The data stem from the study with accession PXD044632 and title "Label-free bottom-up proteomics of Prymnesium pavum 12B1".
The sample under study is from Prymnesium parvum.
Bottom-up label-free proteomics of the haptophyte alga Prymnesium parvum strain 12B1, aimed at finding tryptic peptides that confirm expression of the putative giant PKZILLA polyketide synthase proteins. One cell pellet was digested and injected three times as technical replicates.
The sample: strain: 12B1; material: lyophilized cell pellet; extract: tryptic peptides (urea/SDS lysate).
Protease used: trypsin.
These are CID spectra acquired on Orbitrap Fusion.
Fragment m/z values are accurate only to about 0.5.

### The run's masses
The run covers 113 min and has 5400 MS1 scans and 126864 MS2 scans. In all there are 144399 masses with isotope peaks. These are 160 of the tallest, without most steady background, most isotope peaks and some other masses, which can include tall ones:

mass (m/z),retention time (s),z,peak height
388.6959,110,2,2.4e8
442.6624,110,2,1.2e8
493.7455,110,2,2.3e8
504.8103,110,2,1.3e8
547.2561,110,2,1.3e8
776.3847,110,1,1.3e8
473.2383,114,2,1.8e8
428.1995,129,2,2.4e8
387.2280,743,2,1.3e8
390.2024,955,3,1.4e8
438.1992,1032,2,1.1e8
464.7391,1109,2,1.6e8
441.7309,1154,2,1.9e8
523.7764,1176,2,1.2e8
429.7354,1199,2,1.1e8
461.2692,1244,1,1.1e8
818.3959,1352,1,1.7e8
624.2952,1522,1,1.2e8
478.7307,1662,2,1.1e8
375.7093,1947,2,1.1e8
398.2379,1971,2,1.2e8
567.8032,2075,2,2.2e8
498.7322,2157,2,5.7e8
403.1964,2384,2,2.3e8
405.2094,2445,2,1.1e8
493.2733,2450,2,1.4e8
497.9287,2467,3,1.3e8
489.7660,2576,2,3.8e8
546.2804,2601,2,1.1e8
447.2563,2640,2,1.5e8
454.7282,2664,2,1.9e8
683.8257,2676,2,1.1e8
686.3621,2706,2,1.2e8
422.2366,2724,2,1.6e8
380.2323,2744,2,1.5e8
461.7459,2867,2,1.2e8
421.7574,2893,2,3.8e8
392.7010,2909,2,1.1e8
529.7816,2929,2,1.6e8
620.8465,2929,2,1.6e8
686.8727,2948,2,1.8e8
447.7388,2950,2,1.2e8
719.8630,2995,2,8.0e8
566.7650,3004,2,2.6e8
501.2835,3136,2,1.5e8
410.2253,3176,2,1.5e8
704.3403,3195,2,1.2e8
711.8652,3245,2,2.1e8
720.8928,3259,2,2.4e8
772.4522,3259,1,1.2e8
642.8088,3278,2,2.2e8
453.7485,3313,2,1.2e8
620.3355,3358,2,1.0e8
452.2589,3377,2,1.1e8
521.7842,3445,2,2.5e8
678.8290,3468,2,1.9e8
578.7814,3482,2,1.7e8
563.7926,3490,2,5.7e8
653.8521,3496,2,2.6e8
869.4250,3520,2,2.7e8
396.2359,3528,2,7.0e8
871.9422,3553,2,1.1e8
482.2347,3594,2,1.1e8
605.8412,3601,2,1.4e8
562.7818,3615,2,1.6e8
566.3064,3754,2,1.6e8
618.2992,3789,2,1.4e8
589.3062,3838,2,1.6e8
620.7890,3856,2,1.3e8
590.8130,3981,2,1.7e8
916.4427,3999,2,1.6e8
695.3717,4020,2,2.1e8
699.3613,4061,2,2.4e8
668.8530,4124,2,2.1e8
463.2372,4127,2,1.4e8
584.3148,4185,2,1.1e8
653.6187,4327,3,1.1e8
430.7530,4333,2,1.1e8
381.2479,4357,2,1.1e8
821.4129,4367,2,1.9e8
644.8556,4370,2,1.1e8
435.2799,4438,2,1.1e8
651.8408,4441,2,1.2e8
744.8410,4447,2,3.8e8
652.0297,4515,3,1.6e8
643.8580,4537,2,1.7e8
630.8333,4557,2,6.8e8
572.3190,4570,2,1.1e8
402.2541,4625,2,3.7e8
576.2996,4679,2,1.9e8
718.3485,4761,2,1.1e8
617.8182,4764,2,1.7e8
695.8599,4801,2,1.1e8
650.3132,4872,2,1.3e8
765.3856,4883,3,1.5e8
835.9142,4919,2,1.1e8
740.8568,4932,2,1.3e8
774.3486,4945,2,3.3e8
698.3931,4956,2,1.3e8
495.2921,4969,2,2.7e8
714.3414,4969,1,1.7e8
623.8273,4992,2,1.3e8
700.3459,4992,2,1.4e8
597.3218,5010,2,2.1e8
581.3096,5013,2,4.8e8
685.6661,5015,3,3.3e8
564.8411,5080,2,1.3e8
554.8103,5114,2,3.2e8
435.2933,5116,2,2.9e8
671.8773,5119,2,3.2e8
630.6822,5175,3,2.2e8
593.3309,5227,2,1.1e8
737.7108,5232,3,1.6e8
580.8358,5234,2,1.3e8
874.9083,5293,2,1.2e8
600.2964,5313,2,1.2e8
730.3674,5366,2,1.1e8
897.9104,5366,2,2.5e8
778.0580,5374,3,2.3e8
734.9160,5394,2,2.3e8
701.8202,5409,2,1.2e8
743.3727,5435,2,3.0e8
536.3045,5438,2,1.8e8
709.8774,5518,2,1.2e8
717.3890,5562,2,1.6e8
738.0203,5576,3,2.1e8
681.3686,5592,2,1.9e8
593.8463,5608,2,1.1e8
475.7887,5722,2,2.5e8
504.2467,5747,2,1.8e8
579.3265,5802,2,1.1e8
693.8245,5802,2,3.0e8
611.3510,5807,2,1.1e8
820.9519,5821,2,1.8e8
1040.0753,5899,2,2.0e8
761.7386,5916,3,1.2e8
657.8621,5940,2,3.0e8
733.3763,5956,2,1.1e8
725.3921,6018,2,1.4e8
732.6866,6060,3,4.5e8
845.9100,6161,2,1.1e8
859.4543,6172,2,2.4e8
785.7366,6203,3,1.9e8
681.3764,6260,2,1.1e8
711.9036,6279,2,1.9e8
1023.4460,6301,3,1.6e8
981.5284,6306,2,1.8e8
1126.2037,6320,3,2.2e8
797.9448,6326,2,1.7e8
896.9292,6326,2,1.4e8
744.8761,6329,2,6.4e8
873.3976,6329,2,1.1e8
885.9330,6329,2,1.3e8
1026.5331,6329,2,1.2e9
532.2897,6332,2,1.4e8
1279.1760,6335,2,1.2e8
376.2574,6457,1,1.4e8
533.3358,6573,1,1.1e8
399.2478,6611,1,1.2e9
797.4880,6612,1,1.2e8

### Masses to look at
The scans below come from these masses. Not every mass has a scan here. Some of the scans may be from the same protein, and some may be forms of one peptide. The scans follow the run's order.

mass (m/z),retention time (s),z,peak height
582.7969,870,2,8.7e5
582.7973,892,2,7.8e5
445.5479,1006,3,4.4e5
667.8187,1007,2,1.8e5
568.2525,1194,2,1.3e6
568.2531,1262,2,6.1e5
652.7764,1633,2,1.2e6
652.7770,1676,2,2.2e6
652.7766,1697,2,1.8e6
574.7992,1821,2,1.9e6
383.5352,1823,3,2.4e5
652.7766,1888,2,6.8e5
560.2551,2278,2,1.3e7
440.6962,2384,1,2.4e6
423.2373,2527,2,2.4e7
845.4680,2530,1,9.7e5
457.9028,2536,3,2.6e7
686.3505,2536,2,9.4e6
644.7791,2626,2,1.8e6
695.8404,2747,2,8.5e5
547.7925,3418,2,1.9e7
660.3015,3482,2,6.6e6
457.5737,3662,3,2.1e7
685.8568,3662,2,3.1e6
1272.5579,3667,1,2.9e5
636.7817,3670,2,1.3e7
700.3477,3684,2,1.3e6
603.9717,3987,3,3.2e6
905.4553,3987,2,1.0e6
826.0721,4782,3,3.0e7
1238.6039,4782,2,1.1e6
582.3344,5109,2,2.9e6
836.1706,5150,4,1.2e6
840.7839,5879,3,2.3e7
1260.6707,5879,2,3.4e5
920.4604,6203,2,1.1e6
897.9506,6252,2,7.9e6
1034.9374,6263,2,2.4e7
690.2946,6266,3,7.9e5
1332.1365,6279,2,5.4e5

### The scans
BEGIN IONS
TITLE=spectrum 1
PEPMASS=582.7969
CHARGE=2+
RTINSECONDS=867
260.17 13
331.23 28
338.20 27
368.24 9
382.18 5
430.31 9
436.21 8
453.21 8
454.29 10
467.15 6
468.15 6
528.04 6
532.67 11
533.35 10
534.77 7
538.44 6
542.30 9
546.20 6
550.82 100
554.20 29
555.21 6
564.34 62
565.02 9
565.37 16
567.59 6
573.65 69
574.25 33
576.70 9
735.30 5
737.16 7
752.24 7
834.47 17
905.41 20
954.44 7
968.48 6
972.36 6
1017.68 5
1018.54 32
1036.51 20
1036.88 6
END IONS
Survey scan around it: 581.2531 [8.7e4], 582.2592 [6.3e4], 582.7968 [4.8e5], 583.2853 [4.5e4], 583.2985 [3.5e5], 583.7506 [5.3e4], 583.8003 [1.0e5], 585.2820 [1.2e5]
Fragment matches:
- y2, 260.17
- y3 or b3, 331.23
- b6 2+, 368.24
- y4, 430.31
- b8 2+, 453.21
- y5-NH3, 542.30
- precursor-H2O 2+, 573.65
- b6, 735.30
- y7, 834.47
- b8, 905.41
- b9, 1018.54
- y9, 1036.51
Likeliest peptide: KSDQM[Oxidation]EVAIK [near certain]
From: Protein kinase domain-containing protein (AB1Y20_015708, A0AB34K279)

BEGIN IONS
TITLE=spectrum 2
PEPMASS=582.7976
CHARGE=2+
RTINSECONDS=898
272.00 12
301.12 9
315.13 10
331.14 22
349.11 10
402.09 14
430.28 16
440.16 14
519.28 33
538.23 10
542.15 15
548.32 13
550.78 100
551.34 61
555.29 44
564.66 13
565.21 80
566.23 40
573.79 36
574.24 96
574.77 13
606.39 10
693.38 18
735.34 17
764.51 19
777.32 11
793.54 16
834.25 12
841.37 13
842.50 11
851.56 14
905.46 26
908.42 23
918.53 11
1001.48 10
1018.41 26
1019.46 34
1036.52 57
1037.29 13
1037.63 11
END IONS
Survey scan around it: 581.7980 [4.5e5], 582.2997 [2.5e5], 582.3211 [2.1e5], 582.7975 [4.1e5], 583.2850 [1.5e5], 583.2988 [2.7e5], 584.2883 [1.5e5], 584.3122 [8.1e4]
Same precursor as scan 1. Shared peaks include that scan's b6, b8, b9, y4 and y9.
Fragment matches:
- b3 or y3, 331.14
- y4, 430.28
- precursor-H2O 2+, 574.24
- b5, 606.39
- b6, 735.34
- b7 or y7, 834.25
- b8, 905.46
- b9-NH3, 1001.48
- b9, 1018.41
- y9, 1036.52
Likeliest peptide: KSDQM[Oxidation]EVAIK [near certain]
From: Protein kinase domain-containing protein (AB1Y20_015708, A0AB34K279)

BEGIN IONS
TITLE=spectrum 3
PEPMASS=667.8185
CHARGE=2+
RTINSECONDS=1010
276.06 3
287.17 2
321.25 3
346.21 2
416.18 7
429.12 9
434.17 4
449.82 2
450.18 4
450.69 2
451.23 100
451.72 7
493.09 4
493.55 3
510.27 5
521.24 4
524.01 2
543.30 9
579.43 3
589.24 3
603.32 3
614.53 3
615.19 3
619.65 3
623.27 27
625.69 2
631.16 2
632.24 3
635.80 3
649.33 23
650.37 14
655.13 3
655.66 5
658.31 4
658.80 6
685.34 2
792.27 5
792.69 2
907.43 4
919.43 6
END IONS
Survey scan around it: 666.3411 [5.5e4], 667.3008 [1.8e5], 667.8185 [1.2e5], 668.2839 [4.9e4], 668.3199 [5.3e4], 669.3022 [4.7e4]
Fragment matches:
- y3, 416.18
- b8-H2O 2+, 451.23
- b5, 543.30
- y10-H2O 2+, 623.27
- precursor-H2O 2+, 658.80
- y7, 907.43
- b8, 919.43
Likeliest peptide: AKVEDM[Oxidation]NDIQR [very likely]
From: Protein kinase domain-containing protein (AB1Y20_015708, A0AB34K279)

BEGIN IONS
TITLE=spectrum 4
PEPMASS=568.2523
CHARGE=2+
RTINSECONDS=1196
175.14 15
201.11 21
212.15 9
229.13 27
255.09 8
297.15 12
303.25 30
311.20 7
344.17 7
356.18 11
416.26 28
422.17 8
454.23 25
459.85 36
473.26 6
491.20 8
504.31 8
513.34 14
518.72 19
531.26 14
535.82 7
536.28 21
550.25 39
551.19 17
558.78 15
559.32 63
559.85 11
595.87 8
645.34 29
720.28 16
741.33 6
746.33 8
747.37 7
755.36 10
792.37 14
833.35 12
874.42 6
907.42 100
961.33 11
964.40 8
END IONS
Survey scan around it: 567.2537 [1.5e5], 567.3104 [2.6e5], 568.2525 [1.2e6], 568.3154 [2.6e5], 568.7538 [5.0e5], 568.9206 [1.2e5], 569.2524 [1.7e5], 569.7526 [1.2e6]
Compared with scan 3, this peptide measures about 199.13 Da lighter. Shared peaks include that scan's y3 and y7. Moved by the same mass: scan 3's b5 to 344.17 (b3 here), b8 to 720.28 (b6 here).
Fragment matches:
- y1, 175.14
- a2, 201.11
- b2-NH3, 212.15
- b2, 229.13
- y2, 303.25
- b3, 344.17
- y3, 416.26
- y7 2+, 454.23
- b4-H2O, 473.26
- b4, 491.20
- y4-H2O, 513.34
- y8 2+, 518.72
- y4, 531.26
- precursor-H2O 2+, 559.32
- y5, 645.34
- b6, 720.28
- y6, 792.37
- b7, 833.35
- y7, 907.42
- b8, 961.33
Likeliest peptide: VEDM[Oxidation]NDIQR [near certain]
From: Protein kinase domain-containing protein (AB1Y20_015708, A0AB34K279)

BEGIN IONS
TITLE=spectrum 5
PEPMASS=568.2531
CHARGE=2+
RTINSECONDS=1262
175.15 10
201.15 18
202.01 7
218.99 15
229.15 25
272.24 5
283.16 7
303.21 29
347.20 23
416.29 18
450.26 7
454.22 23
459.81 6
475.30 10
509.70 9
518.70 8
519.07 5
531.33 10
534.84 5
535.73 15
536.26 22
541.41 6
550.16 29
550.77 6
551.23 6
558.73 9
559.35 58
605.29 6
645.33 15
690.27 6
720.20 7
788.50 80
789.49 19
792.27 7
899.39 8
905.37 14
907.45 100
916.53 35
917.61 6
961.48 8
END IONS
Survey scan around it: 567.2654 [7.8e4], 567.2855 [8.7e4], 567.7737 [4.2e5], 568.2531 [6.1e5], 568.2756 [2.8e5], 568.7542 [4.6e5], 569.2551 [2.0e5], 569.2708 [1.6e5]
Same precursor as scan 4. The peaks in common include that scan's y2, y3, y4, y5, y6, y7, y7 2+ and y8 2+.
Fragment matches:
- y1, 175.15
- a2, 201.15
- b2, 229.15
- y2, 303.21
- y3, 416.29
- y7 2+, 454.22
- y8-H2O 2+, 509.70
- y8 2+, 518.70
- y4, 531.33
- precursor-H2O 2+, 559.35
- b5, 605.29
- y5, 645.33
- b6, 720.20
- y6, 792.27
- y7, 907.45
- b8, 961.48
Likeliest peptide: VEDM[Oxidation]NDIQR [near certain]
From: Protein kinase domain-containing protein (AB1Y20_015708, A0AB34K279)

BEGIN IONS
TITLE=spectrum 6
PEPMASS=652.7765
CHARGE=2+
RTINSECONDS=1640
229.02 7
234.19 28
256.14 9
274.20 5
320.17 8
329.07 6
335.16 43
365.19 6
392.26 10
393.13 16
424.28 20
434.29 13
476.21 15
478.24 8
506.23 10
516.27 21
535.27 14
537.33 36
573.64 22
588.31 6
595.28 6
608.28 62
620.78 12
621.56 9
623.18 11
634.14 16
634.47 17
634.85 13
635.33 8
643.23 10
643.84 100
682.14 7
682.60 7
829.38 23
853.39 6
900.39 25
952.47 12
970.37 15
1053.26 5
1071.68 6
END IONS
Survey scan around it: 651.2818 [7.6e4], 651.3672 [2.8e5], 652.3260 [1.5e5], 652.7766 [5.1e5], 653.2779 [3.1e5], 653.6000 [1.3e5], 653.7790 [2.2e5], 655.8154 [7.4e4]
Fragment matches:
- y2, 234.19
- b3-H2O, 256.14
- b3, 274.20
- y3, 335.16
- y4, 434.29
- b5, 476.21
- y9 2+, 516.27
- y5, 535.27
- a6, 595.28
- b6, 623.18
- precursor-H2O 2+, 643.84
- y7, 829.38
- b8-H2O, 853.39
- y8, 900.39
- b9, 970.37
- b10-H2O, 1053.26
Likeliest peptide: GTDMAM[Oxidation]M[Oxidation]TVTSK [near certain]
From: sulfate adenylyltransferase (AB1Y20_018687, A0AB34JS56)

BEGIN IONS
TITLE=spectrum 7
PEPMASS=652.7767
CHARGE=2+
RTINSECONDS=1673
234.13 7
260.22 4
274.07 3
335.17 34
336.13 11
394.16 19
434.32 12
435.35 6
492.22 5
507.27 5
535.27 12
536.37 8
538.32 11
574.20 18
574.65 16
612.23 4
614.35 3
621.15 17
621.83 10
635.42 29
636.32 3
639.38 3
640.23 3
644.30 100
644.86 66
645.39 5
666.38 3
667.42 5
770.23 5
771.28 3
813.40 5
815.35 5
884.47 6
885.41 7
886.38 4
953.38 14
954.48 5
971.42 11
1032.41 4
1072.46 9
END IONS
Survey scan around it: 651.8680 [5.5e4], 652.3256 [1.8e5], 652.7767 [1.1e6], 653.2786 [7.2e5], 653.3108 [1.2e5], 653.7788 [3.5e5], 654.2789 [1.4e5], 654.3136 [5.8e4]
The same precursor as scan 6. A modification may sit on another residue here, which would move the fragments between the two sites. Recurring here: scan 6's b3, y2, y3, y4 and y5.
Fragment matches:
- y2, 234.13
- b3, 274.07
- y3, 335.17
- y4, 434.32
- b5, 492.22
- y9-H2O 2+, 507.27
- y5, 535.27
- y10 2+, 574.20
- b6-H2O, 621.15
- y6, 666.38
- b7, 770.23
- y7, 813.40
- y8, 884.47
- b9-NH3, 953.38
- b9-NH3 M+1, 954.48
Likeliest peptide: GTDM[Oxidation]AM[Oxidation]MTVTSK [near certain]
From: sulfate adenylyltransferase (AB1Y20_018687, A0AB34JS56)

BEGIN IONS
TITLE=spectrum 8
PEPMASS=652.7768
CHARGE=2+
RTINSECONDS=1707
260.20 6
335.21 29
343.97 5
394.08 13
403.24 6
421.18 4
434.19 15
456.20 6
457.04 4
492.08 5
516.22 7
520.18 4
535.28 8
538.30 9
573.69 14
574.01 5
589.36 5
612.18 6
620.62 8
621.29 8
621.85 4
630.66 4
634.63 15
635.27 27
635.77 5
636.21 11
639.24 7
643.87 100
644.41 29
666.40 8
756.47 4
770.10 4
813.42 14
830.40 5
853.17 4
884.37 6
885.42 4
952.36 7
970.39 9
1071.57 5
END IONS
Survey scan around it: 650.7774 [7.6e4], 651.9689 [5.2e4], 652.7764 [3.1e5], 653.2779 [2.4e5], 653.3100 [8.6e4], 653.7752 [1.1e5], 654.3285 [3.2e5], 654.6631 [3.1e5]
The same precursor as scan 7. Shared peaks include that scan's b5, y3, y4, y5, y6, y7 and y8.
Fragment matches:
- y3, 335.21
- b4-H2O, 403.24
- b4, 421.18
- y4, 434.19
- b5, 492.08
- y9 2+, 516.22
- y5, 535.28
- y10 2+, 573.69
- b6-H2O, 621.29
- b6, 639.24
- precursor-H2O 2+, 643.87
- y6, 666.40
- y7, 813.42
- y8, 884.37
- b9-H2O, 952.36
- b9, 970.39
- b10, 1071.57
Likeliest peptide: GTDM[Oxidation]AM[Oxidation]MTVTSK [near certain]
From: sulfate adenylyltransferase (AB1Y20_018687, A0AB34JS56)

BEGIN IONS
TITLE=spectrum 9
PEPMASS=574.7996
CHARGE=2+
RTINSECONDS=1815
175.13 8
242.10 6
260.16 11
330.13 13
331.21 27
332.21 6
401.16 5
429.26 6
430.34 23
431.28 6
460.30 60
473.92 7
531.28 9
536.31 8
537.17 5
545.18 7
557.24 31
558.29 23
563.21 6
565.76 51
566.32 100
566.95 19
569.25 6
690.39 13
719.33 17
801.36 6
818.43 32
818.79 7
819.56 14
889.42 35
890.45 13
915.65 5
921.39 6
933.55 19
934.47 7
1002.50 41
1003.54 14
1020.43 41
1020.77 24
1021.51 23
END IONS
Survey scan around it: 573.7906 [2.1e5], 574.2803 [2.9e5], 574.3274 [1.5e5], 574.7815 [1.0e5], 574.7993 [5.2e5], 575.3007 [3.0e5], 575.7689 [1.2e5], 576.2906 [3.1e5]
Against scan 1, the neutral mass is about 15.99 Da lighter. Shared peaks include scan 1's y2 and y4. Shifted by that mass: scan 1's b6 to 719.33, b8 to 889.42, b9 to 1002.50, y7 to 818.43, y9 to 1020.43.
Fragment matches:
- y2-H2O, 242.10
- y2, 260.16
- b3 or y3, 331.21
- y4, 430.34
- precursor-H2O 2+, 565.76
- y6, 690.39
- b6, 719.33
- y7, 818.43
- b8, 889.42
- b8 M+1, 890.45
- y8, 933.55
- y8 M+1, 934.47
- b9, 1002.50
- b9 M+1, 1003.54
- y9, 1020.43
Likeliest peptide: KSDQMEVAIK [near certain]
From: Protein kinase domain-containing protein (AB1Y20_015708, A0AB34K279)

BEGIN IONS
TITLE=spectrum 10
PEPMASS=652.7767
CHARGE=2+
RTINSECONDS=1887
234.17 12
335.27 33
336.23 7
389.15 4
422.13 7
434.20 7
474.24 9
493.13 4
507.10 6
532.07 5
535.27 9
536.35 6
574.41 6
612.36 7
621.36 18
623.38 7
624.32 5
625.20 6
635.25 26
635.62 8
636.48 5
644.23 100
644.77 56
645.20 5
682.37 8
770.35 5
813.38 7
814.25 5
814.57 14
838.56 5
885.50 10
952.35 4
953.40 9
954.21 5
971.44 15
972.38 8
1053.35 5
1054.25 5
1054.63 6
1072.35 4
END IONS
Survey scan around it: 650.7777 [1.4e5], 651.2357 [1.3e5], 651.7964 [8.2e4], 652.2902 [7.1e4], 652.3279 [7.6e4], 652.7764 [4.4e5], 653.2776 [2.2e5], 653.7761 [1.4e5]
Same precursor as scan 7, but 4 min later. A modification may sit on another residue here, which would move the fragments between the two sites. Recurring here: that scan's b7, y2, y3, y4, y5 and y7.
Fragment matches:
- y2, 234.17
- y3, 335.27
- y4, 434.20
- b5-H2O, 474.24
- y5, 535.27
- b6, 623.38
- precursor-H2O 2+, 644.23
- y6, 682.37
- b7, 770.35
- y7, 813.38
- b9-H2O, 952.35
- b9-NH3, 953.40
- b9-NH3 M+1, 954.21
- b10-H2O, 1053.35
Likeliest peptide: GTDM[Oxidation]AMM[Oxidation]TVTSK [very likely]; GTDM[Oxidation]AM[Oxidation]MTVTSK [long shot]
Localization is not certain.
From: sulfate adenylyltransferase (AB1Y20_018687, A0AB34JS56)

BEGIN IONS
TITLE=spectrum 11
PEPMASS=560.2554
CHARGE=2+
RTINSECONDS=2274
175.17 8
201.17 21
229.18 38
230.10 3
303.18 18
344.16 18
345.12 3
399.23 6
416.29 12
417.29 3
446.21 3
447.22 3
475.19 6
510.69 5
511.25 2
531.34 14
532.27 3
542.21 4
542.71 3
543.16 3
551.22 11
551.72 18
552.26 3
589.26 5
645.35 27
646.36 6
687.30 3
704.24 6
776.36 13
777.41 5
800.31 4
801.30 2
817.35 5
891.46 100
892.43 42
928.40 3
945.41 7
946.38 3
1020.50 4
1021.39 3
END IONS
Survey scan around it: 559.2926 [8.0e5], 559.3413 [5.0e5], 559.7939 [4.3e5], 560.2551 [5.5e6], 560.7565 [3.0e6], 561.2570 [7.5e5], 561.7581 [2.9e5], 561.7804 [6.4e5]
Relative to scan 4, this peptide measures about 15.99 Da lighter. Shared peaks include that scan's b2, b3, y1, y2, y3, y4 and y5. Shifted by that mass: that scan's b4 to 475.19, b6 to 704.24, b7 to 817.35, b8 to 945.41, y6 to 776.36.
Fragment matches:
- y1, 175.17
- a2, 201.17
- b2, 229.18
- y2, 303.18
- b3, 344.16
- y3-NH3, 399.23
- y3, 416.29
- y3 M+1, 417.29
- y7 2+, 446.21
- b4, 475.19
- y8 2+, 510.69
- y4, 531.34
- y4 M+1, 532.27
- precursor-H2O 2+, 551.22
- b5, 589.26
- y5, 645.35
- y5 M+1, 646.36
- b6-NH3, 687.30
- b6, 704.24
- y6, 776.36
- y6 M+1, 777.41
- b7-NH3, 800.31
- b7-NH3 M+1, 801.30
- b7, 817.35
- y7, 891.46
- y7 M+1, 892.43
- b8-NH3, 928.40
- b8, 945.41
- b8 M+1, 946.38
- y8, 1020.50
- y8 M+1, 1021.39
Likeliest peptide: VEDMNDIQR [near certain]
From: Protein kinase domain-containing protein (AB1Y20_015708, A0AB34K279)

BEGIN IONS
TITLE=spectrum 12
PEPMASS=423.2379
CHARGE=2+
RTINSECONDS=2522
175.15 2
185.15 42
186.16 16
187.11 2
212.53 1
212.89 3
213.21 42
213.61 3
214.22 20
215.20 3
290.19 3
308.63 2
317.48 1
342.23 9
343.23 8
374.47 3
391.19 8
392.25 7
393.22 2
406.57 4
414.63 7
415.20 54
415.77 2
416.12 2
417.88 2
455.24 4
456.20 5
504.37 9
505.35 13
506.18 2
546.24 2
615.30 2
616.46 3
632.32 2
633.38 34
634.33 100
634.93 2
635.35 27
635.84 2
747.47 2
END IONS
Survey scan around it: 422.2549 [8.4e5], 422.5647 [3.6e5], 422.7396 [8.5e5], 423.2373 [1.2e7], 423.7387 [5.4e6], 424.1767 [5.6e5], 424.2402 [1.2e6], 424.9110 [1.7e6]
Fragment matches:
- y1, 175.15
- a2, 185.15
- b2, 213.21
- y2, 290.19
- b3, 342.23
- y3, 391.19
- precursor-NH3 2+, 415.20
- b4, 455.24
- y4, 504.37
- y5-H2O, 615.30
- y5-NH3, 616.46
- y5, 633.38
Likeliest peptide: VIELTDR [near certain]
From: sulfate adenylyltransferase (AB1Y20_018687, A0AB34JS56)

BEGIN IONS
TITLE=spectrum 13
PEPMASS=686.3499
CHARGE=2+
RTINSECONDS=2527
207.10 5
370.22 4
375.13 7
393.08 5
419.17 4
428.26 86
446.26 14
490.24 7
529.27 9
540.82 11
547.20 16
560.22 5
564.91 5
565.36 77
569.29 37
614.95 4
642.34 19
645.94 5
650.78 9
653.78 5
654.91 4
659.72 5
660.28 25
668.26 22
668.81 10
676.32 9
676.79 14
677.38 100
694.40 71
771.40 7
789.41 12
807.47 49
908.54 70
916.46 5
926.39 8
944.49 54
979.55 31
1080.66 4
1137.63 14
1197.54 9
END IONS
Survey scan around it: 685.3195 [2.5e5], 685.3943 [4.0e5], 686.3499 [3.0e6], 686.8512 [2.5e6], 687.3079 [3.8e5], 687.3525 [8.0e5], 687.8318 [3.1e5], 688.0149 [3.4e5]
Fragment matches:
- a2, 207.10
- b4-H2O, 375.13
- b4, 393.08
- y4, 428.26
- b5-H2O, 446.26
- y9 2+, 490.24
- y10 2+ or b11-H2O 2+, 540.82
- b6-H2O or y5-H2O, 547.20
- y5, 565.36
- y11 2+, 569.29
- y12 2+, 650.78
- b7-H2O, 660.28
- y6-H2O, 676.32
- precursor-H2O 2+, 677.38
- y6, 694.40
- b8-H2O, 789.41
- y7, 807.47
- y8, 908.54
- a9, 916.46
- b9-H2O, 926.39
- b9, 944.49
- y9, 979.55
- y10, 1080.66
- y11, 1137.63
- b12, 1197.54
Likeliest peptide: AYGTATIEHPGVR [near certain]
From: sulfate adenylyltransferase (AB1Y20_018687, A0AB34JS56)

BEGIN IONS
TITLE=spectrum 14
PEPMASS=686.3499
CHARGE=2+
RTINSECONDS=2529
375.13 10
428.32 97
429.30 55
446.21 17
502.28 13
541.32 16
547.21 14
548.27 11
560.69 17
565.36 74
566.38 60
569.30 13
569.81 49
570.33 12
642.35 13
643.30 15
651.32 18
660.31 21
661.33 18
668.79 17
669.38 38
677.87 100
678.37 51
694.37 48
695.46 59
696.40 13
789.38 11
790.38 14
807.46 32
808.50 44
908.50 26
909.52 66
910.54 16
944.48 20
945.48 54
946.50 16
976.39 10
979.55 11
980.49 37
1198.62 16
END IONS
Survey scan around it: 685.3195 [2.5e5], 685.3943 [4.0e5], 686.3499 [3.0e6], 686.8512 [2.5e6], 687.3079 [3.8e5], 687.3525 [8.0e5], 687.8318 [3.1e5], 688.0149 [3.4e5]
The same precursor as scan 13 and at about the same time. Shared peaks include that scan's b9, y4, y5, y6, y7, y8, y9 and y11 2+.
Fragment matches:
- b4-H2O, 375.13
- y4, 428.32
- b5-H2O, 446.21
- b6-H2O or y5-H2O, 547.21
- y5, 565.36
- y11 2+, 569.30
- y12 2+, 651.32
- b7-H2O, 660.31
- b7, 678.37
- y6, 694.37
- b8-H2O, 789.38
- y7-NH3 or b8-NH3, 790.38
- y7, 807.46
- y8, 908.50
- b9, 944.48
- y9, 979.55
Likeliest peptide: AYGTATIEHPGVR [near certain]
From: sulfate adenylyltransferase (AB1Y20_018687, A0AB34JS56)

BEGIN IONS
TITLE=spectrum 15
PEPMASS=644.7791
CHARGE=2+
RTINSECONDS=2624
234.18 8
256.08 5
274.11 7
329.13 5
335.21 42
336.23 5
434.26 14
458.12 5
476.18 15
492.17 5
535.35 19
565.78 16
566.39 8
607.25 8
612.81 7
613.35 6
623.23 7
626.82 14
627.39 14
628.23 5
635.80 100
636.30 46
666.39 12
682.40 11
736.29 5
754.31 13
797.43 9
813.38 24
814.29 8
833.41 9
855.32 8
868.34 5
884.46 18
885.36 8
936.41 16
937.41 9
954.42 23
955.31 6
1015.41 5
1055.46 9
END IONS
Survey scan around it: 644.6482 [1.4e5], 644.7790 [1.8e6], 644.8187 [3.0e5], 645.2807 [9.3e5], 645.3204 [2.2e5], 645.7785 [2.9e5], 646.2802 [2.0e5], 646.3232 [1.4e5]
Against scan 6, the neutral mass is about 15.99 Da lighter. Recurring here: scan 6's b3, b5, b6, y2, y3, y4 and y5. Moved by the same mass: scan 6's b9 to 954.42, y7 to 813.38, y8 to 884.46.
Fragment matches:
- y2, 234.18
- b3-H2O, 256.08
- b3, 274.11
- y3, 335.21
- y4, 434.26
- b5-H2O, 458.12
- b5, 476.18
- y5, 535.35
- y10 2+, 565.78
- y11-H2O 2+, 607.25
- b6, 623.23
- precursor-H2O 2+, 635.80
- y6, 666.39
- b7-H2O, 736.29
- b7, 754.31
- y7, 813.38
- y7 M+1, 814.29
- b8, 855.32
- y8, 884.46
- y8 M+1, 885.36
- b9-H2O, 936.41
- b9-H2O M+1, 937.41
- b9, 954.42
- b9 M+1, 955.31
- y9, 1015.41
- b10, 1055.46
Likeliest peptide: GTDMAM[Oxidation]MTVTSK [toss-up]; GTDMAMM[Oxidation]TVTSK [toss-up]
Localization is not certain.
From: sulfate adenylyltransferase (AB1Y20_018687, A0AB34JS56)

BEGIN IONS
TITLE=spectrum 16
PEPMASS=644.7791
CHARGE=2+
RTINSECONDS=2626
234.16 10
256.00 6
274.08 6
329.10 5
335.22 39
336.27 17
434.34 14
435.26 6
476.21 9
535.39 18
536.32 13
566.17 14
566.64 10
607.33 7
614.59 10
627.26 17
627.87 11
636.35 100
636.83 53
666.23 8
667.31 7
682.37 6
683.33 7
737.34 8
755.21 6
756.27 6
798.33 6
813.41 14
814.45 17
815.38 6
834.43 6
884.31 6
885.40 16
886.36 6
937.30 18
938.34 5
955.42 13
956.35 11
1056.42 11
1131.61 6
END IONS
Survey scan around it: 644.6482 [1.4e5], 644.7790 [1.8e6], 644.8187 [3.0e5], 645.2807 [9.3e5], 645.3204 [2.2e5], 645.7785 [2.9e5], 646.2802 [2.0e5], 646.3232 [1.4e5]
Relative to scan 6, the neutral mass is about 15.99 Da lighter. Shared peaks include that scan's b3, b5, y2, y3, y4 and y5. Shifted by that mass: that scan's b6 to 607.33, y7 to 813.41, y8 to 884.31.
Fragment matches:
- y2, 234.16
- b3-H2O, 256.00
- b3, 274.08
- y3, 335.22
- y4, 434.34
- y4 M+1, 435.26
- b5, 476.21
- y5, 535.39
- b6, 607.33
- y6, 682.37
- y7, 813.41
- y8, 884.31
Likeliest peptide: GTDMAMM[Oxidation]TVTSK [very likely]; GTDMAM[Oxidation]MTVTSK [long shot]
Localization is not certain.
From: sulfate adenylyltransferase (AB1Y20_018687, A0AB34JS56)

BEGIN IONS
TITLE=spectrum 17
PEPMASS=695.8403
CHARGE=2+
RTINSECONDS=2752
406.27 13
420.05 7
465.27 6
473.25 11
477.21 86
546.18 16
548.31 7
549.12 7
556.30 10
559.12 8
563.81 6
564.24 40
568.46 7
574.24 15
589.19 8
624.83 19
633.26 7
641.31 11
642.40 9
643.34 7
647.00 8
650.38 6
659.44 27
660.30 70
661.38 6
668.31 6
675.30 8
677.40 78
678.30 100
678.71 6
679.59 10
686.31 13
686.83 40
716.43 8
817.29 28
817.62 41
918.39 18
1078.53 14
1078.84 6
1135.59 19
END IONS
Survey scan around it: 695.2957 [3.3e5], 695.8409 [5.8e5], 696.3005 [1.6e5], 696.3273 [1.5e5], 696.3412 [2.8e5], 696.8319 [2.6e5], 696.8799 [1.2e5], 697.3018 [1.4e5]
Fragment matches:
- b5, 473.25
- y4, 548.31
- b6-H2O, 556.30
- y10 2+, 568.46
- b6, 574.24
- y11 2+, 624.83
- y12 2+, 660.30
- precursor-H2O 2+, 686.83
- y7, 817.62
- y8, 918.39
- y9, 1078.53
- y10, 1135.59
Likeliest peptide: AAIGC[Carbamidomethyl]TPATC[Carbamidomethyl]QIK [near certain]
From: Leishmanolysin-like peptidase (AB1Y20_003895, A0AB34J7K5)

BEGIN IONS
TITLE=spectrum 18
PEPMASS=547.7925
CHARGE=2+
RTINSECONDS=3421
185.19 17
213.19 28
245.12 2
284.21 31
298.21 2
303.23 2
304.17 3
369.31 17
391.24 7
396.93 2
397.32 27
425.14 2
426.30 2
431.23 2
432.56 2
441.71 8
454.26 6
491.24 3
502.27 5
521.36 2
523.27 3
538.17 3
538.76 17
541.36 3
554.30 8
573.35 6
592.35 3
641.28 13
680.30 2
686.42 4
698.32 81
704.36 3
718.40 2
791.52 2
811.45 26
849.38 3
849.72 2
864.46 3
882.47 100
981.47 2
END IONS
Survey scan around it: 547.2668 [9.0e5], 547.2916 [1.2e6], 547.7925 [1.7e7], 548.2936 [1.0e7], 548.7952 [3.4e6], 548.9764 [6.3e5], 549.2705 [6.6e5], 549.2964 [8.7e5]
Fragment matches:
- a2, 185.19
- b2, 213.19
- b3, 284.21
- y2, 304.17
- a4, 369.31
- y3, 391.24
- b4, 397.32
- y8 2+, 441.71
- b5, 454.26
- y9 2+, 491.24
- b6-H2O, 523.27
- precursor-H2O 2+, 538.76
- b6, 541.36
- y4, 554.30
- y5, 641.28
- y6-H2O, 680.30
- b7-H2O, 686.42
- y6, 698.32
- b7, 704.36
- b8, 791.52
- y7, 811.45
- y8-H2O, 864.46
- y8, 882.47
Likeliest peptide: IVALGSYSER [near certain]
From: Protein kinase domain-containing protein (AB1Y20_015708, A0AB34K279)

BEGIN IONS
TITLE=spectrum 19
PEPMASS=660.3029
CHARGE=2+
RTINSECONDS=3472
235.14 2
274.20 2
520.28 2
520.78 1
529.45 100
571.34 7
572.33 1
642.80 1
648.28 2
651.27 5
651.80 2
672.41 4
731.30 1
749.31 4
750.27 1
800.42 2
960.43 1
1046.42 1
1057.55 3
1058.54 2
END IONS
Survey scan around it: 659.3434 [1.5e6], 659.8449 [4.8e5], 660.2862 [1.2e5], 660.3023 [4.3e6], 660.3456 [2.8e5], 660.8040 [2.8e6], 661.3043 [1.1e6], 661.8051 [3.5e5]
Fragment matches:
- a2, 235.14
- y2, 274.20
- y9 2+, 529.45
- y5, 571.34
- y5 M+1, 572.33
- b5, 648.28
- precursor-H2O 2+, 651.27
- y6, 672.41
- b6-H2O, 731.30
- b6, 749.31
- b6 M+1, 750.27
- b9, 1046.42
- y9, 1057.55
- y9 M+1, 1058.54
Likeliest peptide: DFPC[Carbamidomethyl]QTPAEVR [near certain]
From: sulfate adenylyltransferase (AB1Y20_018687, A0AB34JS56)

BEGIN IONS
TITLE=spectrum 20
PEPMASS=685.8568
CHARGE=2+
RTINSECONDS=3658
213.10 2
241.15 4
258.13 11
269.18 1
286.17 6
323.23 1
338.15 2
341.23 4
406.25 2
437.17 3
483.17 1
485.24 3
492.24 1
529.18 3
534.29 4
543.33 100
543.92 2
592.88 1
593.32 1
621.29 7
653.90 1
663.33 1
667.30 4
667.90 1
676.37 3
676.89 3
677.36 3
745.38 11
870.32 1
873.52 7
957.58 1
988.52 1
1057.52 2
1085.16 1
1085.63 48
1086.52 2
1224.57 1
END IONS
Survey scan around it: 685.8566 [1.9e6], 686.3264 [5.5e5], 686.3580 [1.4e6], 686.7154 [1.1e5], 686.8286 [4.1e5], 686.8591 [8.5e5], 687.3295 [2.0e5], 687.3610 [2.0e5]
Fragment matches:
- a2, 258.13
- b2, 286.17
- y3, 406.25
- y7 2+, 437.17
- y9-H2O 2+, 534.29
- y9 2+, 543.33
- precursor-H2O 2+, 676.89
- y6, 745.38
- y7, 873.52
- y9, 1085.63
- y9 M+1, 1086.52
Likeliest peptide: WVPDKPLEC[Carbamidomethyl]VK [near certain]
From: sulfate adenylyltransferase (AB1Y20_018687, A0AB34JS56)

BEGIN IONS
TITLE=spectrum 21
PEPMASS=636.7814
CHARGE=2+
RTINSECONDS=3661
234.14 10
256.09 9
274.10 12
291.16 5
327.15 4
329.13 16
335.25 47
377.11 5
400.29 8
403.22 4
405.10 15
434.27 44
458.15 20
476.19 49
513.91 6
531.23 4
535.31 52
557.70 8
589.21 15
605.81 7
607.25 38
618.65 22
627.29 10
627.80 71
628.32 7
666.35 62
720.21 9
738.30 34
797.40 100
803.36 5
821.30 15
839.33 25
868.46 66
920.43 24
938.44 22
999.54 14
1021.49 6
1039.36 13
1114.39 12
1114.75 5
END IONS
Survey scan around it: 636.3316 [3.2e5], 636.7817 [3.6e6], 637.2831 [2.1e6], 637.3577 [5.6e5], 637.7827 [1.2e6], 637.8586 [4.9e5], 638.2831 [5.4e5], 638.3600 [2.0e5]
Relative to scan 16, the neutral mass is about 16.00 Da lighter. Shared peaks include scan 16's b3, b5, b6, y2, y3, y4 and y5. Shifted by that mass: that scan's y6 to 666.35, y7 to 797.40, y8 to 868.46.
Fragment matches:
- y2, 234.14
- b3-H2O, 256.09
- b3, 274.10
- y3, 335.25
- a4, 377.11
- b4, 405.10
- y4, 434.27
- b5-H2O, 458.15
- b5, 476.19
- y5, 535.31
- y10 2+, 557.70
- b6-H2O, 589.21
- b6, 607.25
- precursor-H2O 2+, 627.80
- y6, 666.35
- b7-H2O, 720.21
- b7, 738.30
- y7, 797.40
- b8-H2O, 821.30
- b8, 839.33
- y8, 868.46
- b9-H2O, 920.43
- b9, 938.44
- y9, 999.54
- b10-H2O, 1021.49
- b10, 1039.36
- y10, 1114.39
Likeliest peptide: GTDMAMMTVTSK [near certain]
From: sulfate adenylyltransferase (AB1Y20_018687, A0AB34JS56)

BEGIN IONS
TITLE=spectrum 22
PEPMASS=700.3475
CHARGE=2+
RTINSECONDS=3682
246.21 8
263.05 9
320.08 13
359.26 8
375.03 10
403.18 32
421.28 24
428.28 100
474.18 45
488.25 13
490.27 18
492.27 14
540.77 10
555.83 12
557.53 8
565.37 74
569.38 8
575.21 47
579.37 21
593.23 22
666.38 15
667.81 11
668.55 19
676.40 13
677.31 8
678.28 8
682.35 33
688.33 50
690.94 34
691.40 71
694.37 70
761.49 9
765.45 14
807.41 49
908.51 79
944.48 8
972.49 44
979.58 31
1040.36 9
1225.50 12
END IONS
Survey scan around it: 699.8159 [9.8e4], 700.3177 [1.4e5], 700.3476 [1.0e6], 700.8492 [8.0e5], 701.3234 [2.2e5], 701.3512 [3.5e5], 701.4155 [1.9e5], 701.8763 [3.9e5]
Compared with scan 13, the neutral mass is about 28.00 Da heavier. The peaks in common include that scan's y4, y5, y6, y7, y8, y9, y9 2+ and y11 2+. Moved by the same mass: scan 13's b4 to 421.28, b9 to 972.49, b12 to 1225.50.
Fragment matches:
- b2, 263.05
- b3, 320.08
- b4-H2O, 403.18
- b4, 421.28
- y4, 428.28
- b5-H2O, 474.18
- y9 2+, 490.27
- b5, 492.27
- y10 2+, 540.77
- y5, 565.37
- y11 2+, 569.38
- b6-H2O, 575.21
- b6, 593.23
- y6-H2O, 676.40
- b7-H2O, 688.33
- precursor-H2O 2+, 691.40
- y6, 694.37
- y7, 807.41
- y8, 908.51
- a9, 944.48
- b9, 972.49
- y9, 979.58
- b12, 1225.50
Likeliest peptide: [Formyl]-AYGTATIEHPGVR [very likely]
From: sulfate adenylyltransferase (AB1Y20_018687, A0AB34JS56)

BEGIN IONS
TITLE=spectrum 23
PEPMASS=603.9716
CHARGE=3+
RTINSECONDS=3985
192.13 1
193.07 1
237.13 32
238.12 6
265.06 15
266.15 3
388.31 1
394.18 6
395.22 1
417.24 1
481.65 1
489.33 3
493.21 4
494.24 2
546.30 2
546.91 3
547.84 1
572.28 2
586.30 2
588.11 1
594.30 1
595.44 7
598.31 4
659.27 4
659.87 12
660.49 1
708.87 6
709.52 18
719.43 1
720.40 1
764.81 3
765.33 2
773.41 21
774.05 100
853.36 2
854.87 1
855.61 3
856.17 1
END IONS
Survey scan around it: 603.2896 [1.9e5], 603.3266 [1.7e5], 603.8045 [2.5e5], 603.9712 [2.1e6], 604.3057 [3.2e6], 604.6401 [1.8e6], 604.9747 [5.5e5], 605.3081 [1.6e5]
Fragment matches:
- a2, 237.13
- b2, 265.06
- b3, 394.18
- b3 M+1, 395.22
- b4, 493.21
- b4 M+1, 494.24
- y10 2+, 546.30
- y6-H2O, 586.30
- precursor-H2O 3+, 598.31
- y12 2+, 659.27
- y13 2+, 708.87
- y14 2+, 773.41
Likeliest peptide: TYEVLIEETKDTPSGK [near certain]
From: sulfate adenylyltransferase (AB1Y20_018687, A0AB34JS56)

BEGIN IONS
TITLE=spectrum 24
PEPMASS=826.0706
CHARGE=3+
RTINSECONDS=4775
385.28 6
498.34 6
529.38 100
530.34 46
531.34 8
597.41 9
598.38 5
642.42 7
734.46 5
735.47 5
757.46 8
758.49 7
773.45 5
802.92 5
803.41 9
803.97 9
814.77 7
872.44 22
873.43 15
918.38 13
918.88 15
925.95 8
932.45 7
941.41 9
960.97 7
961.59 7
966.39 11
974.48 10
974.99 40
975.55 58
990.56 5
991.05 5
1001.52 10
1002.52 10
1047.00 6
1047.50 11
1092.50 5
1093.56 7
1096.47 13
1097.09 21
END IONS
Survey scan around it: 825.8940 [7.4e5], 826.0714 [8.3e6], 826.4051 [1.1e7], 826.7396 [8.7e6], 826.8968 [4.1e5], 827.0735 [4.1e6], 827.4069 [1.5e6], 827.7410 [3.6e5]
Fragment matches:
- b4, 385.28
- b5, 498.34
- y5, 529.38
- y5 M+1, 530.34
- b6, 597.41
- y6, 642.42
- b7, 734.46
- y7, 757.46
- b15 2+, 802.92
- y8, 872.44
- y8 M+1, 873.43
- b17 2+, 918.38
- b18 2+, 974.48
- y9, 1001.52
- y19 2+, 1047.00
- b10, 1092.50
- y20 2+, 1096.47
Likeliest peptide: DAVVLVHPTC[Carbamidomethyl]GPTQEDDIPGTVR [near certain]
From: sulfate adenylyltransferase (AB1Y20_018687, A0AB34JS56)

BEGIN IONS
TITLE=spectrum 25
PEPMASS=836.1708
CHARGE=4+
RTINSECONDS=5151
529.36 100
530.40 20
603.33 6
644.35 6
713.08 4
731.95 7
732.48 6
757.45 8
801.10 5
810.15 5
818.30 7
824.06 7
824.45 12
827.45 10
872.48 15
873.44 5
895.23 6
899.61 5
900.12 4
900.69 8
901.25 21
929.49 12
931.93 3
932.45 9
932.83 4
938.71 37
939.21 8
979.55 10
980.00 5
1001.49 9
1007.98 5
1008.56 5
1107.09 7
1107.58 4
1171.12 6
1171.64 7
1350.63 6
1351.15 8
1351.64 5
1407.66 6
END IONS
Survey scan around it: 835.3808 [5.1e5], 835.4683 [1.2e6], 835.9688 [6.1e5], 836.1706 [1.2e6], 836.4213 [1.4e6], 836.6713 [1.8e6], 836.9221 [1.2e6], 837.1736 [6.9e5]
Against scan 24, this peptide measures about 865.46 Da heavier. Recurring here: that scan's y5, y7, y8 and y9. Shifted by that mass, divided by the ion's charge: that scan's b17 2+ to 1350.63 (b26 2+ here).
Fragment matches:
- y5, 529.36
- y5 M+1, 530.40
- b15 2+, 731.95
- y7, 757.45
- b24 3+, 824.45
- y8, 872.48
- y8 M+1, 873.44
- b18 2+, 899.61
- b26 3+, 901.25
- b27 3+, 938.71
- b19 2+, 979.55
- y9, 1001.49
- b20 2+, 1007.98
- b22 2+, 1107.09
- b23 2+, 1171.12
- b26 2+, 1350.63
Likeliest peptide: ALDAPNVGKDAVVLVHPTC[Carbamidomethyl]GPTQEDDIPGTVR [very likely]
From: sulfate adenylyltransferase (AB1Y20_018687, A0AB34JS56)

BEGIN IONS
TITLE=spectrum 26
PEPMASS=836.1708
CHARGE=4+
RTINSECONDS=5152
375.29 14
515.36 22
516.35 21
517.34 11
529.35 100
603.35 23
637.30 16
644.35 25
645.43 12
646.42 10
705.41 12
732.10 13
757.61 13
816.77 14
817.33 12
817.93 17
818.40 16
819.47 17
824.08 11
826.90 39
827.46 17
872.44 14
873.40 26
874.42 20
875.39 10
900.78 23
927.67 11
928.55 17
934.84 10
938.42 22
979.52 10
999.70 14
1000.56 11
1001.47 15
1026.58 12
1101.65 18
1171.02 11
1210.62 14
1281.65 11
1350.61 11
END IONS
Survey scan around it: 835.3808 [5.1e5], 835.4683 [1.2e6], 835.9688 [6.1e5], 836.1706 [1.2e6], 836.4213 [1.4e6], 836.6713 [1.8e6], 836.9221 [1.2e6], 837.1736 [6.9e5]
Same precursor as scan 25 and at about the same time. Recurring here: that scan's b15 2+, b19 2+, b23 2+, b26 2+, y5, y8 and y9.
Fragment matches:
- y3, 375.29
- y5, 529.35
- b15 2+, 732.10
- y8, 872.44
- b19 2+, 979.52
- y9, 1001.47
- b23 2+, 1171.02
- b26 2+, 1350.61
Likeliest peptide: ALDAPNVGKDAVVLVHPTC[Carbamidomethyl]GPTQEDDIPGTVR [very likely]
From: sulfate adenylyltransferase (AB1Y20_018687, A0AB34JS56)

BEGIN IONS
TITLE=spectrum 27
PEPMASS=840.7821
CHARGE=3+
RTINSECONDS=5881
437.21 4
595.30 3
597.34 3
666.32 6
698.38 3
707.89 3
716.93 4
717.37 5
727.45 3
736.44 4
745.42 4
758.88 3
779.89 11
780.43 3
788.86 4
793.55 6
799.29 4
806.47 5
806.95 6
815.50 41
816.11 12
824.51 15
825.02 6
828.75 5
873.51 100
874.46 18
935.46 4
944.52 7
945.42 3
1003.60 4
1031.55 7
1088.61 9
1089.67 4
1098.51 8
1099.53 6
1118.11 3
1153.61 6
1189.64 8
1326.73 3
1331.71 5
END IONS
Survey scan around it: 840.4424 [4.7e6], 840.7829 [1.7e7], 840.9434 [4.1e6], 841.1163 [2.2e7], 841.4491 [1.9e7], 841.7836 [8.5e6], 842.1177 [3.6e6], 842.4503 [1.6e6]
Fragment matches:
- y9 2+, 437.21
- y13 2+, 595.30
- b6-NH3, 597.34
- b12 2+, 666.32
- b13-H2O 2+, 707.89
- b13 2+, 716.93
- b7, 727.45
- b15-H2O 2+, 779.89
- b15 2+, 788.86
- y16 2+, 793.55
- b16-H2O 2+, 815.50
- b16 2+, 824.51
- y9, 873.51
- y9 M+1, 874.46
- b9, 935.46
- y10, 944.52
- y10 M+1, 945.42
- y20 2+, 1003.60
- y11, 1031.55
- y12, 1088.61
- y12 M+1, 1089.67
- y22 2+, 1118.11
- y23 2+, 1153.61
- y13, 1189.64
- b12, 1331.71
Likeliest peptide: LTATQVLAHPWITGSAPDTSLAAAK [very likely]
From: Protein kinase domain-containing protein (AB1Y20_015708, A0AB34K279)

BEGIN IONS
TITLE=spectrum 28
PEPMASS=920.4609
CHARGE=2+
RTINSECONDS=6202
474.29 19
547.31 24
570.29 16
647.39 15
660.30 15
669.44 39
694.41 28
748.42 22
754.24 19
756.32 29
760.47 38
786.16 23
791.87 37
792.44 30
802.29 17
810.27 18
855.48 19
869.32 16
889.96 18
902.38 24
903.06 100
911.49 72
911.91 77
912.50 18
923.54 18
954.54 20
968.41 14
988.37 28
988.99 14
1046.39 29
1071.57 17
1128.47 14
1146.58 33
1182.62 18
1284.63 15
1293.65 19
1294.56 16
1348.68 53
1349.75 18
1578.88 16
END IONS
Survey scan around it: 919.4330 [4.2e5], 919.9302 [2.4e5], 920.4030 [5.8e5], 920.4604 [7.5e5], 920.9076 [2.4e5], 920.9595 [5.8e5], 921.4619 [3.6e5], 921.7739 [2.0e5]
Fragment matches:
- b4-H2O, 474.29
- y5, 547.31
- b12 2+, 647.39
- y6, 694.41
- y15 2+, 791.87
- b8-H2O, 802.29
- b9-NH3, 902.38
- precursor-H2O 2+, 911.91
- b11-H2O, 1128.47
- b11, 1146.58
- b12, 1293.65
- b12 M+1, 1294.56
- y13, 1348.68
- y13 M+1, 1349.75
- b15, 1578.88
Likeliest peptide: [Formyl]-QTPHGGTLVNLFGEVDK [toss-up]
From: sulfate adenylyltransferase (AB1Y20_018687, A0AB34JS56), if the peptide is right

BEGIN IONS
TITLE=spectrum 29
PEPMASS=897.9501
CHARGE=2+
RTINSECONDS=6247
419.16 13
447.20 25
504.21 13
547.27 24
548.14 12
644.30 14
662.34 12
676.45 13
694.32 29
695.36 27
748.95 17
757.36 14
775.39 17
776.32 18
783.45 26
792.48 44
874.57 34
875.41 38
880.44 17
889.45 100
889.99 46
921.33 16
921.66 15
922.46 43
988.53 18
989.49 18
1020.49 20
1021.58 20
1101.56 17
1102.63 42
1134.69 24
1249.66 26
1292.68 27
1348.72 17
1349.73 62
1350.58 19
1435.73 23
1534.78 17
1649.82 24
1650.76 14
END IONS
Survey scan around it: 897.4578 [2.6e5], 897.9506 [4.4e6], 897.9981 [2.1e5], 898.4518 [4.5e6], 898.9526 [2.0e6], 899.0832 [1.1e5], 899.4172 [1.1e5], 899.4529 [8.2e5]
Fragment matches:
- a4, 419.16
- b4, 447.20
- b5, 504.21
- y5, 547.27
- b7-H2O, 644.30
- b7, 662.34
- y6, 694.32
- b8-H2O, 757.36
- b8, 775.39
- b9, 874.57
- y8, 921.33
- b10, 988.53
- y9, 1020.49
- b11, 1101.56
- y13, 1348.72
Likeliest peptide: [Gln->pyro-Glu]-QTPHGGTLVNLFGEVDK [near certain]
From: sulfate adenylyltransferase (AB1Y20_018687, A0AB34JS56)

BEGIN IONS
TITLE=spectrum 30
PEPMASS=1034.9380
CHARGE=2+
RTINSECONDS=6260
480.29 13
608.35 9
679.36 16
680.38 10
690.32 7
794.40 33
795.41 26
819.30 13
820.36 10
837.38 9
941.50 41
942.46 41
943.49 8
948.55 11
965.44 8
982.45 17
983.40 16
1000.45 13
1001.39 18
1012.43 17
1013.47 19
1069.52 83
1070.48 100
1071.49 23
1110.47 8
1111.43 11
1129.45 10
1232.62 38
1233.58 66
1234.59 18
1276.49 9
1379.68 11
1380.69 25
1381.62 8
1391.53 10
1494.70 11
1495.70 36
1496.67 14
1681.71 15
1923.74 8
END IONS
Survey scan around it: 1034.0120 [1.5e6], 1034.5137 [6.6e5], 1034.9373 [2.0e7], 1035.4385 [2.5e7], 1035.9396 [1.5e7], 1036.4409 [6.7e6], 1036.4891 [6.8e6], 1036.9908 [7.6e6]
Fragment matches:
- y4, 480.29
- y5, 608.35
- y6, 679.36
- b7, 690.32
- y7, 794.40
- b8-H2O, 819.30
- b8, 837.38
- y8, 941.50
- b9-H2O, 982.45
- b9, 1000.45
- y9, 1012.43
- y10, 1069.52
- b11-H2O, 1110.47
- y11, 1232.62
- y12, 1379.68
- y13, 1494.70
Likeliest peptide: SSVDGEDFYGAFDAQDFAK [near certain]
From: sulfate adenylyltransferase (AB1Y20_018687, A0AB34JS56)

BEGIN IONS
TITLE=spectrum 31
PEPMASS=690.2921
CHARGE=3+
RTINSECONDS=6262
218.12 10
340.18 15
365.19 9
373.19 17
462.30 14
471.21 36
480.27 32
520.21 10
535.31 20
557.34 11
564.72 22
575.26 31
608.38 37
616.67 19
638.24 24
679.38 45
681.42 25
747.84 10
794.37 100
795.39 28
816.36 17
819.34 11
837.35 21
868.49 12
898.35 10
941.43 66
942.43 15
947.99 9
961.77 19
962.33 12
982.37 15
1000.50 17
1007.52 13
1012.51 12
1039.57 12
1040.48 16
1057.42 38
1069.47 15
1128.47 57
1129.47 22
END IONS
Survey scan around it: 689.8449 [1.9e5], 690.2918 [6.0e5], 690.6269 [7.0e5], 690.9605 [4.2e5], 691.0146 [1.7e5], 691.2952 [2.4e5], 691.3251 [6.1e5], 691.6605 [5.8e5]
The same neutral mass as scan 30, in a different charge state and at about the same time. Shared peaks include that scan's b9, y4, y5, y6, y7, y8, y9 and y10.
Fragment matches:
- y2, 218.12
- y6 2+, 340.18
- y3, 365.19
- y4-H2O, 462.30
- y8 2+, 471.21
- y4, 480.27
- b10-H2O 2+, 520.21
- y10 2+, 535.31
- b11 2+, 564.72
- b6, 575.26
- y5, 608.38
- y11 2+, 616.67
- b12 2+, 638.24
- y6, 679.38
- y12-H2O 2+, 681.42
- y13 2+, 747.84
- y7, 794.37
- b8-H2O, 819.34
- b8, 837.35
- y16 2+, 898.35
- y8, 941.43
- y8 M+1, 942.43
- y17 2+, 947.99
- b18 2+, 961.77
- b9-H2O or y18-H2O 2+, 982.37
- b9, 1000.50
- y9, 1012.51
- b10, 1057.42
- y10, 1069.47
- b11, 1128.47
- b11 M+1, 1129.47
Likeliest peptide: SSVDGEDFYGAFDAQDFAK [near certain]
From: sulfate adenylyltransferase (AB1Y20_018687, A0AB34JS56)

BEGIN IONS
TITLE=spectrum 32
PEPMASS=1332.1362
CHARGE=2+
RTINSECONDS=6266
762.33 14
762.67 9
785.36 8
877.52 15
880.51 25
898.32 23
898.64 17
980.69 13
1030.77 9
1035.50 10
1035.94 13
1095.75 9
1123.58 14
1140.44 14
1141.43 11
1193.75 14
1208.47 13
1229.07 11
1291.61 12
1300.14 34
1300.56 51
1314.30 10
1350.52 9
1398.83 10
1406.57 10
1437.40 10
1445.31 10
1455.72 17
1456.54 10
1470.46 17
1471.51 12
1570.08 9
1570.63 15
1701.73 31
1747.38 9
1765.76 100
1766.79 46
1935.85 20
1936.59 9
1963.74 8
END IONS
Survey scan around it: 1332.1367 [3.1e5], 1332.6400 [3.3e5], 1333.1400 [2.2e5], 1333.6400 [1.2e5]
Fragment matches:
- y7, 762.33
- b8, 785.36
- y8, 877.52
- b9-H2O, 880.51
- b9, 898.32
- b12, 1193.75
- y11, 1208.47
- b14, 1455.72
- b14 M+1, 1456.54
- y13, 1470.46
- y13 M+1, 1471.51
- y16, 1765.76
- y16 M+1, 1766.79
- y18, 1935.85
Likeliest peptide: LPSGLIM[Oxidation]GLPVVM[Oxidation]DTDDDSITEGQK [very likely]
From: sulfate adenylyltransferase (AB1Y20_018687, A0AB34JS56)

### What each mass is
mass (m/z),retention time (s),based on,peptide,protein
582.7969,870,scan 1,KSDQM[Oxidation]EVAIK,Protein kinase domain-containing protein (A0AB34K279)
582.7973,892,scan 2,KSDQM[Oxidation]EVAIK,Protein kinase domain-containing protein (A0AB34K279)
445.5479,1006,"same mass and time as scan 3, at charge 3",AKVEDM[Oxidation]NDIQR,Protein kinase domain-containing protein (A0AB34K279)
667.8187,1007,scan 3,AKVEDM[Oxidation]NDIQR,Protein kinase domain-containing protein (A0AB34K279)
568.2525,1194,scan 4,VEDM[Oxidation]NDIQR,Protein kinase domain-containing protein (A0AB34K279)
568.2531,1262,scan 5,VEDM[Oxidation]NDIQR,Protein kinase domain-containing protein (A0AB34K279)
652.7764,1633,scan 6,GTDMAM[Oxidation]M[Oxidation]TVTSK,sulfate adenylyltransferase (A0AB34JS56)
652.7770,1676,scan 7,GTDM[Oxidation]AM[Oxidation]MTVTSK,sulfate adenylyltransferase (A0AB34JS56)
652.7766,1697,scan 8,GTDM[Oxidation]AM[Oxidation]MTVTSK,sulfate adenylyltransferase (A0AB34JS56)
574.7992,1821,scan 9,KSDQMEVAIK,Protein kinase domain-containing protein (A0AB34K279)
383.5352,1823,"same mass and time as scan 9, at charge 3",KSDQMEVAIK,Protein kinase domain-containing protein (A0AB34K279)
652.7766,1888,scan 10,GTDM[Oxidation]AMM[Oxidation]TVTSK (site uncertain),sulfate adenylyltransferase (A0AB34JS56)
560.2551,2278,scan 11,VEDMNDIQR,Protein kinase domain-containing protein (A0AB34K279)
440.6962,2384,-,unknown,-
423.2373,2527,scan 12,VIELTDR,sulfate adenylyltransferase (A0AB34JS56)
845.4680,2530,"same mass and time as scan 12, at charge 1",VIELTDR,sulfate adenylyltransferase (A0AB34JS56)
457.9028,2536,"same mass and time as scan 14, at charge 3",AYGTATIEHPGVR,sulfate adenylyltransferase (A0AB34JS56)
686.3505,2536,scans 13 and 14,AYGTATIEHPGVR,sulfate adenylyltransferase (A0AB34JS56)
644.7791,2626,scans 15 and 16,GTDMAMM[Oxidation]TVTSK (site uncertain),sulfate adenylyltransferase (A0AB34JS56)
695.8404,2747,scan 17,AAIGC[Carbamidomethyl]TPATC[Carbamidomethyl]QIK,Leishmanolysin-like peptidase (A0AB34J7K5)
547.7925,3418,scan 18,IVALGSYSER,Protein kinase domain-containing protein (A0AB34K279)
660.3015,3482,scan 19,DFPC[Carbamidomethyl]QTPAEVR,sulfate adenylyltransferase (A0AB34JS56)
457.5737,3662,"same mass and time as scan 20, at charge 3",WVPDKPLEC[Carbamidomethyl]VK,sulfate adenylyltransferase (A0AB34JS56)
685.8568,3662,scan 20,WVPDKPLEC[Carbamidomethyl]VK,sulfate adenylyltransferase (A0AB34JS56)
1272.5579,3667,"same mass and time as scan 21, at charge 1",GTDMAMMTVTSK,sulfate adenylyltransferase (A0AB34JS56)
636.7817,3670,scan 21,GTDMAMMTVTSK,sulfate adenylyltransferase (A0AB34JS56)
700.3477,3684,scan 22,[Formyl]-AYGTATIEHPGVR,sulfate adenylyltransferase (A0AB34JS56)
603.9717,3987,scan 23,TYEVLIEETKDTPSGK,sulfate adenylyltransferase (A0AB34JS56)
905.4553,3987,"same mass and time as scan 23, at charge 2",TYEVLIEETKDTPSGK,sulfate adenylyltransferase (A0AB34JS56)
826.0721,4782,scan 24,DAVVLVHPTC[Carbamidomethyl]GPTQEDDIPGTVR,sulfate adenylyltransferase (A0AB34JS56)
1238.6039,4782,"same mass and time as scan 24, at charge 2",DAVVLVHPTC[Carbamidomethyl]GPTQEDDIPGTVR,sulfate adenylyltransferase (A0AB34JS56)
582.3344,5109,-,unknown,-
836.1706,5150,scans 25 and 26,ALDAPNVGKDAVVLVHPTC[Carbamidomethyl]GPTQEDDIPGTVR,sulfate adenylyltransferase (A0AB34JS56)
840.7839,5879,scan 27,LTATQVLAHPWITGSAPDTSLAAAK,Protein kinase domain-containing protein (A0AB34K279)
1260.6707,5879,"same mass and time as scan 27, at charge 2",LTATQVLAHPWITGSAPDTSLAAAK,Protein kinase domain-containing protein (A0AB34K279)
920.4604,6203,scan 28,[Formyl]-QTPHGGTLVNLFGEVDK (only a guess),"sulfate adenylyltransferase (A0AB34JS56), if the peptide is right"
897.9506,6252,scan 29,[Gln->pyro-Glu]-QTPHGGTLVNLFGEVDK,sulfate adenylyltransferase (A0AB34JS56)
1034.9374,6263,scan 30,SSVDGEDFYGAFDAQDFAK,sulfate adenylyltransferase (A0AB34JS56)
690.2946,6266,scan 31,SSVDGEDFYGAFDAQDFAK,sulfate adenylyltransferase (A0AB34JS56)
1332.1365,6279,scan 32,LPSGLIM[Oxidation]GLPVVM[Oxidation]DTDDDSITEGQK,sulfate adenylyltransferase (A0AB34JS56)

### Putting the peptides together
- Scans 1, 2, 3, 4, 5, 9, 11, 18 and 27: 5 peptides of Protein kinase domain-containing protein (AB1Y20_015708, A0AB34K279). These scans cover residues 33-42, 47-57, 99-108 and 258-282 of its 312 residues.
- Scans 6, 7, 8, 10, 12, 13, 14, 15, 16, 19, 20, 21, 22, 23, 24, 25, 26, 29, 30, 31 and 32: 11 peptides of sulfate adenylyltransferase (AB1Y20_018687, A0AB34JS56). These scans cover residues 37-53, 59-65, 99-123, 130-165, 189-199, 228-259, 262-277 and 322-340 of its 416 residues. Scan 28 may belong here too.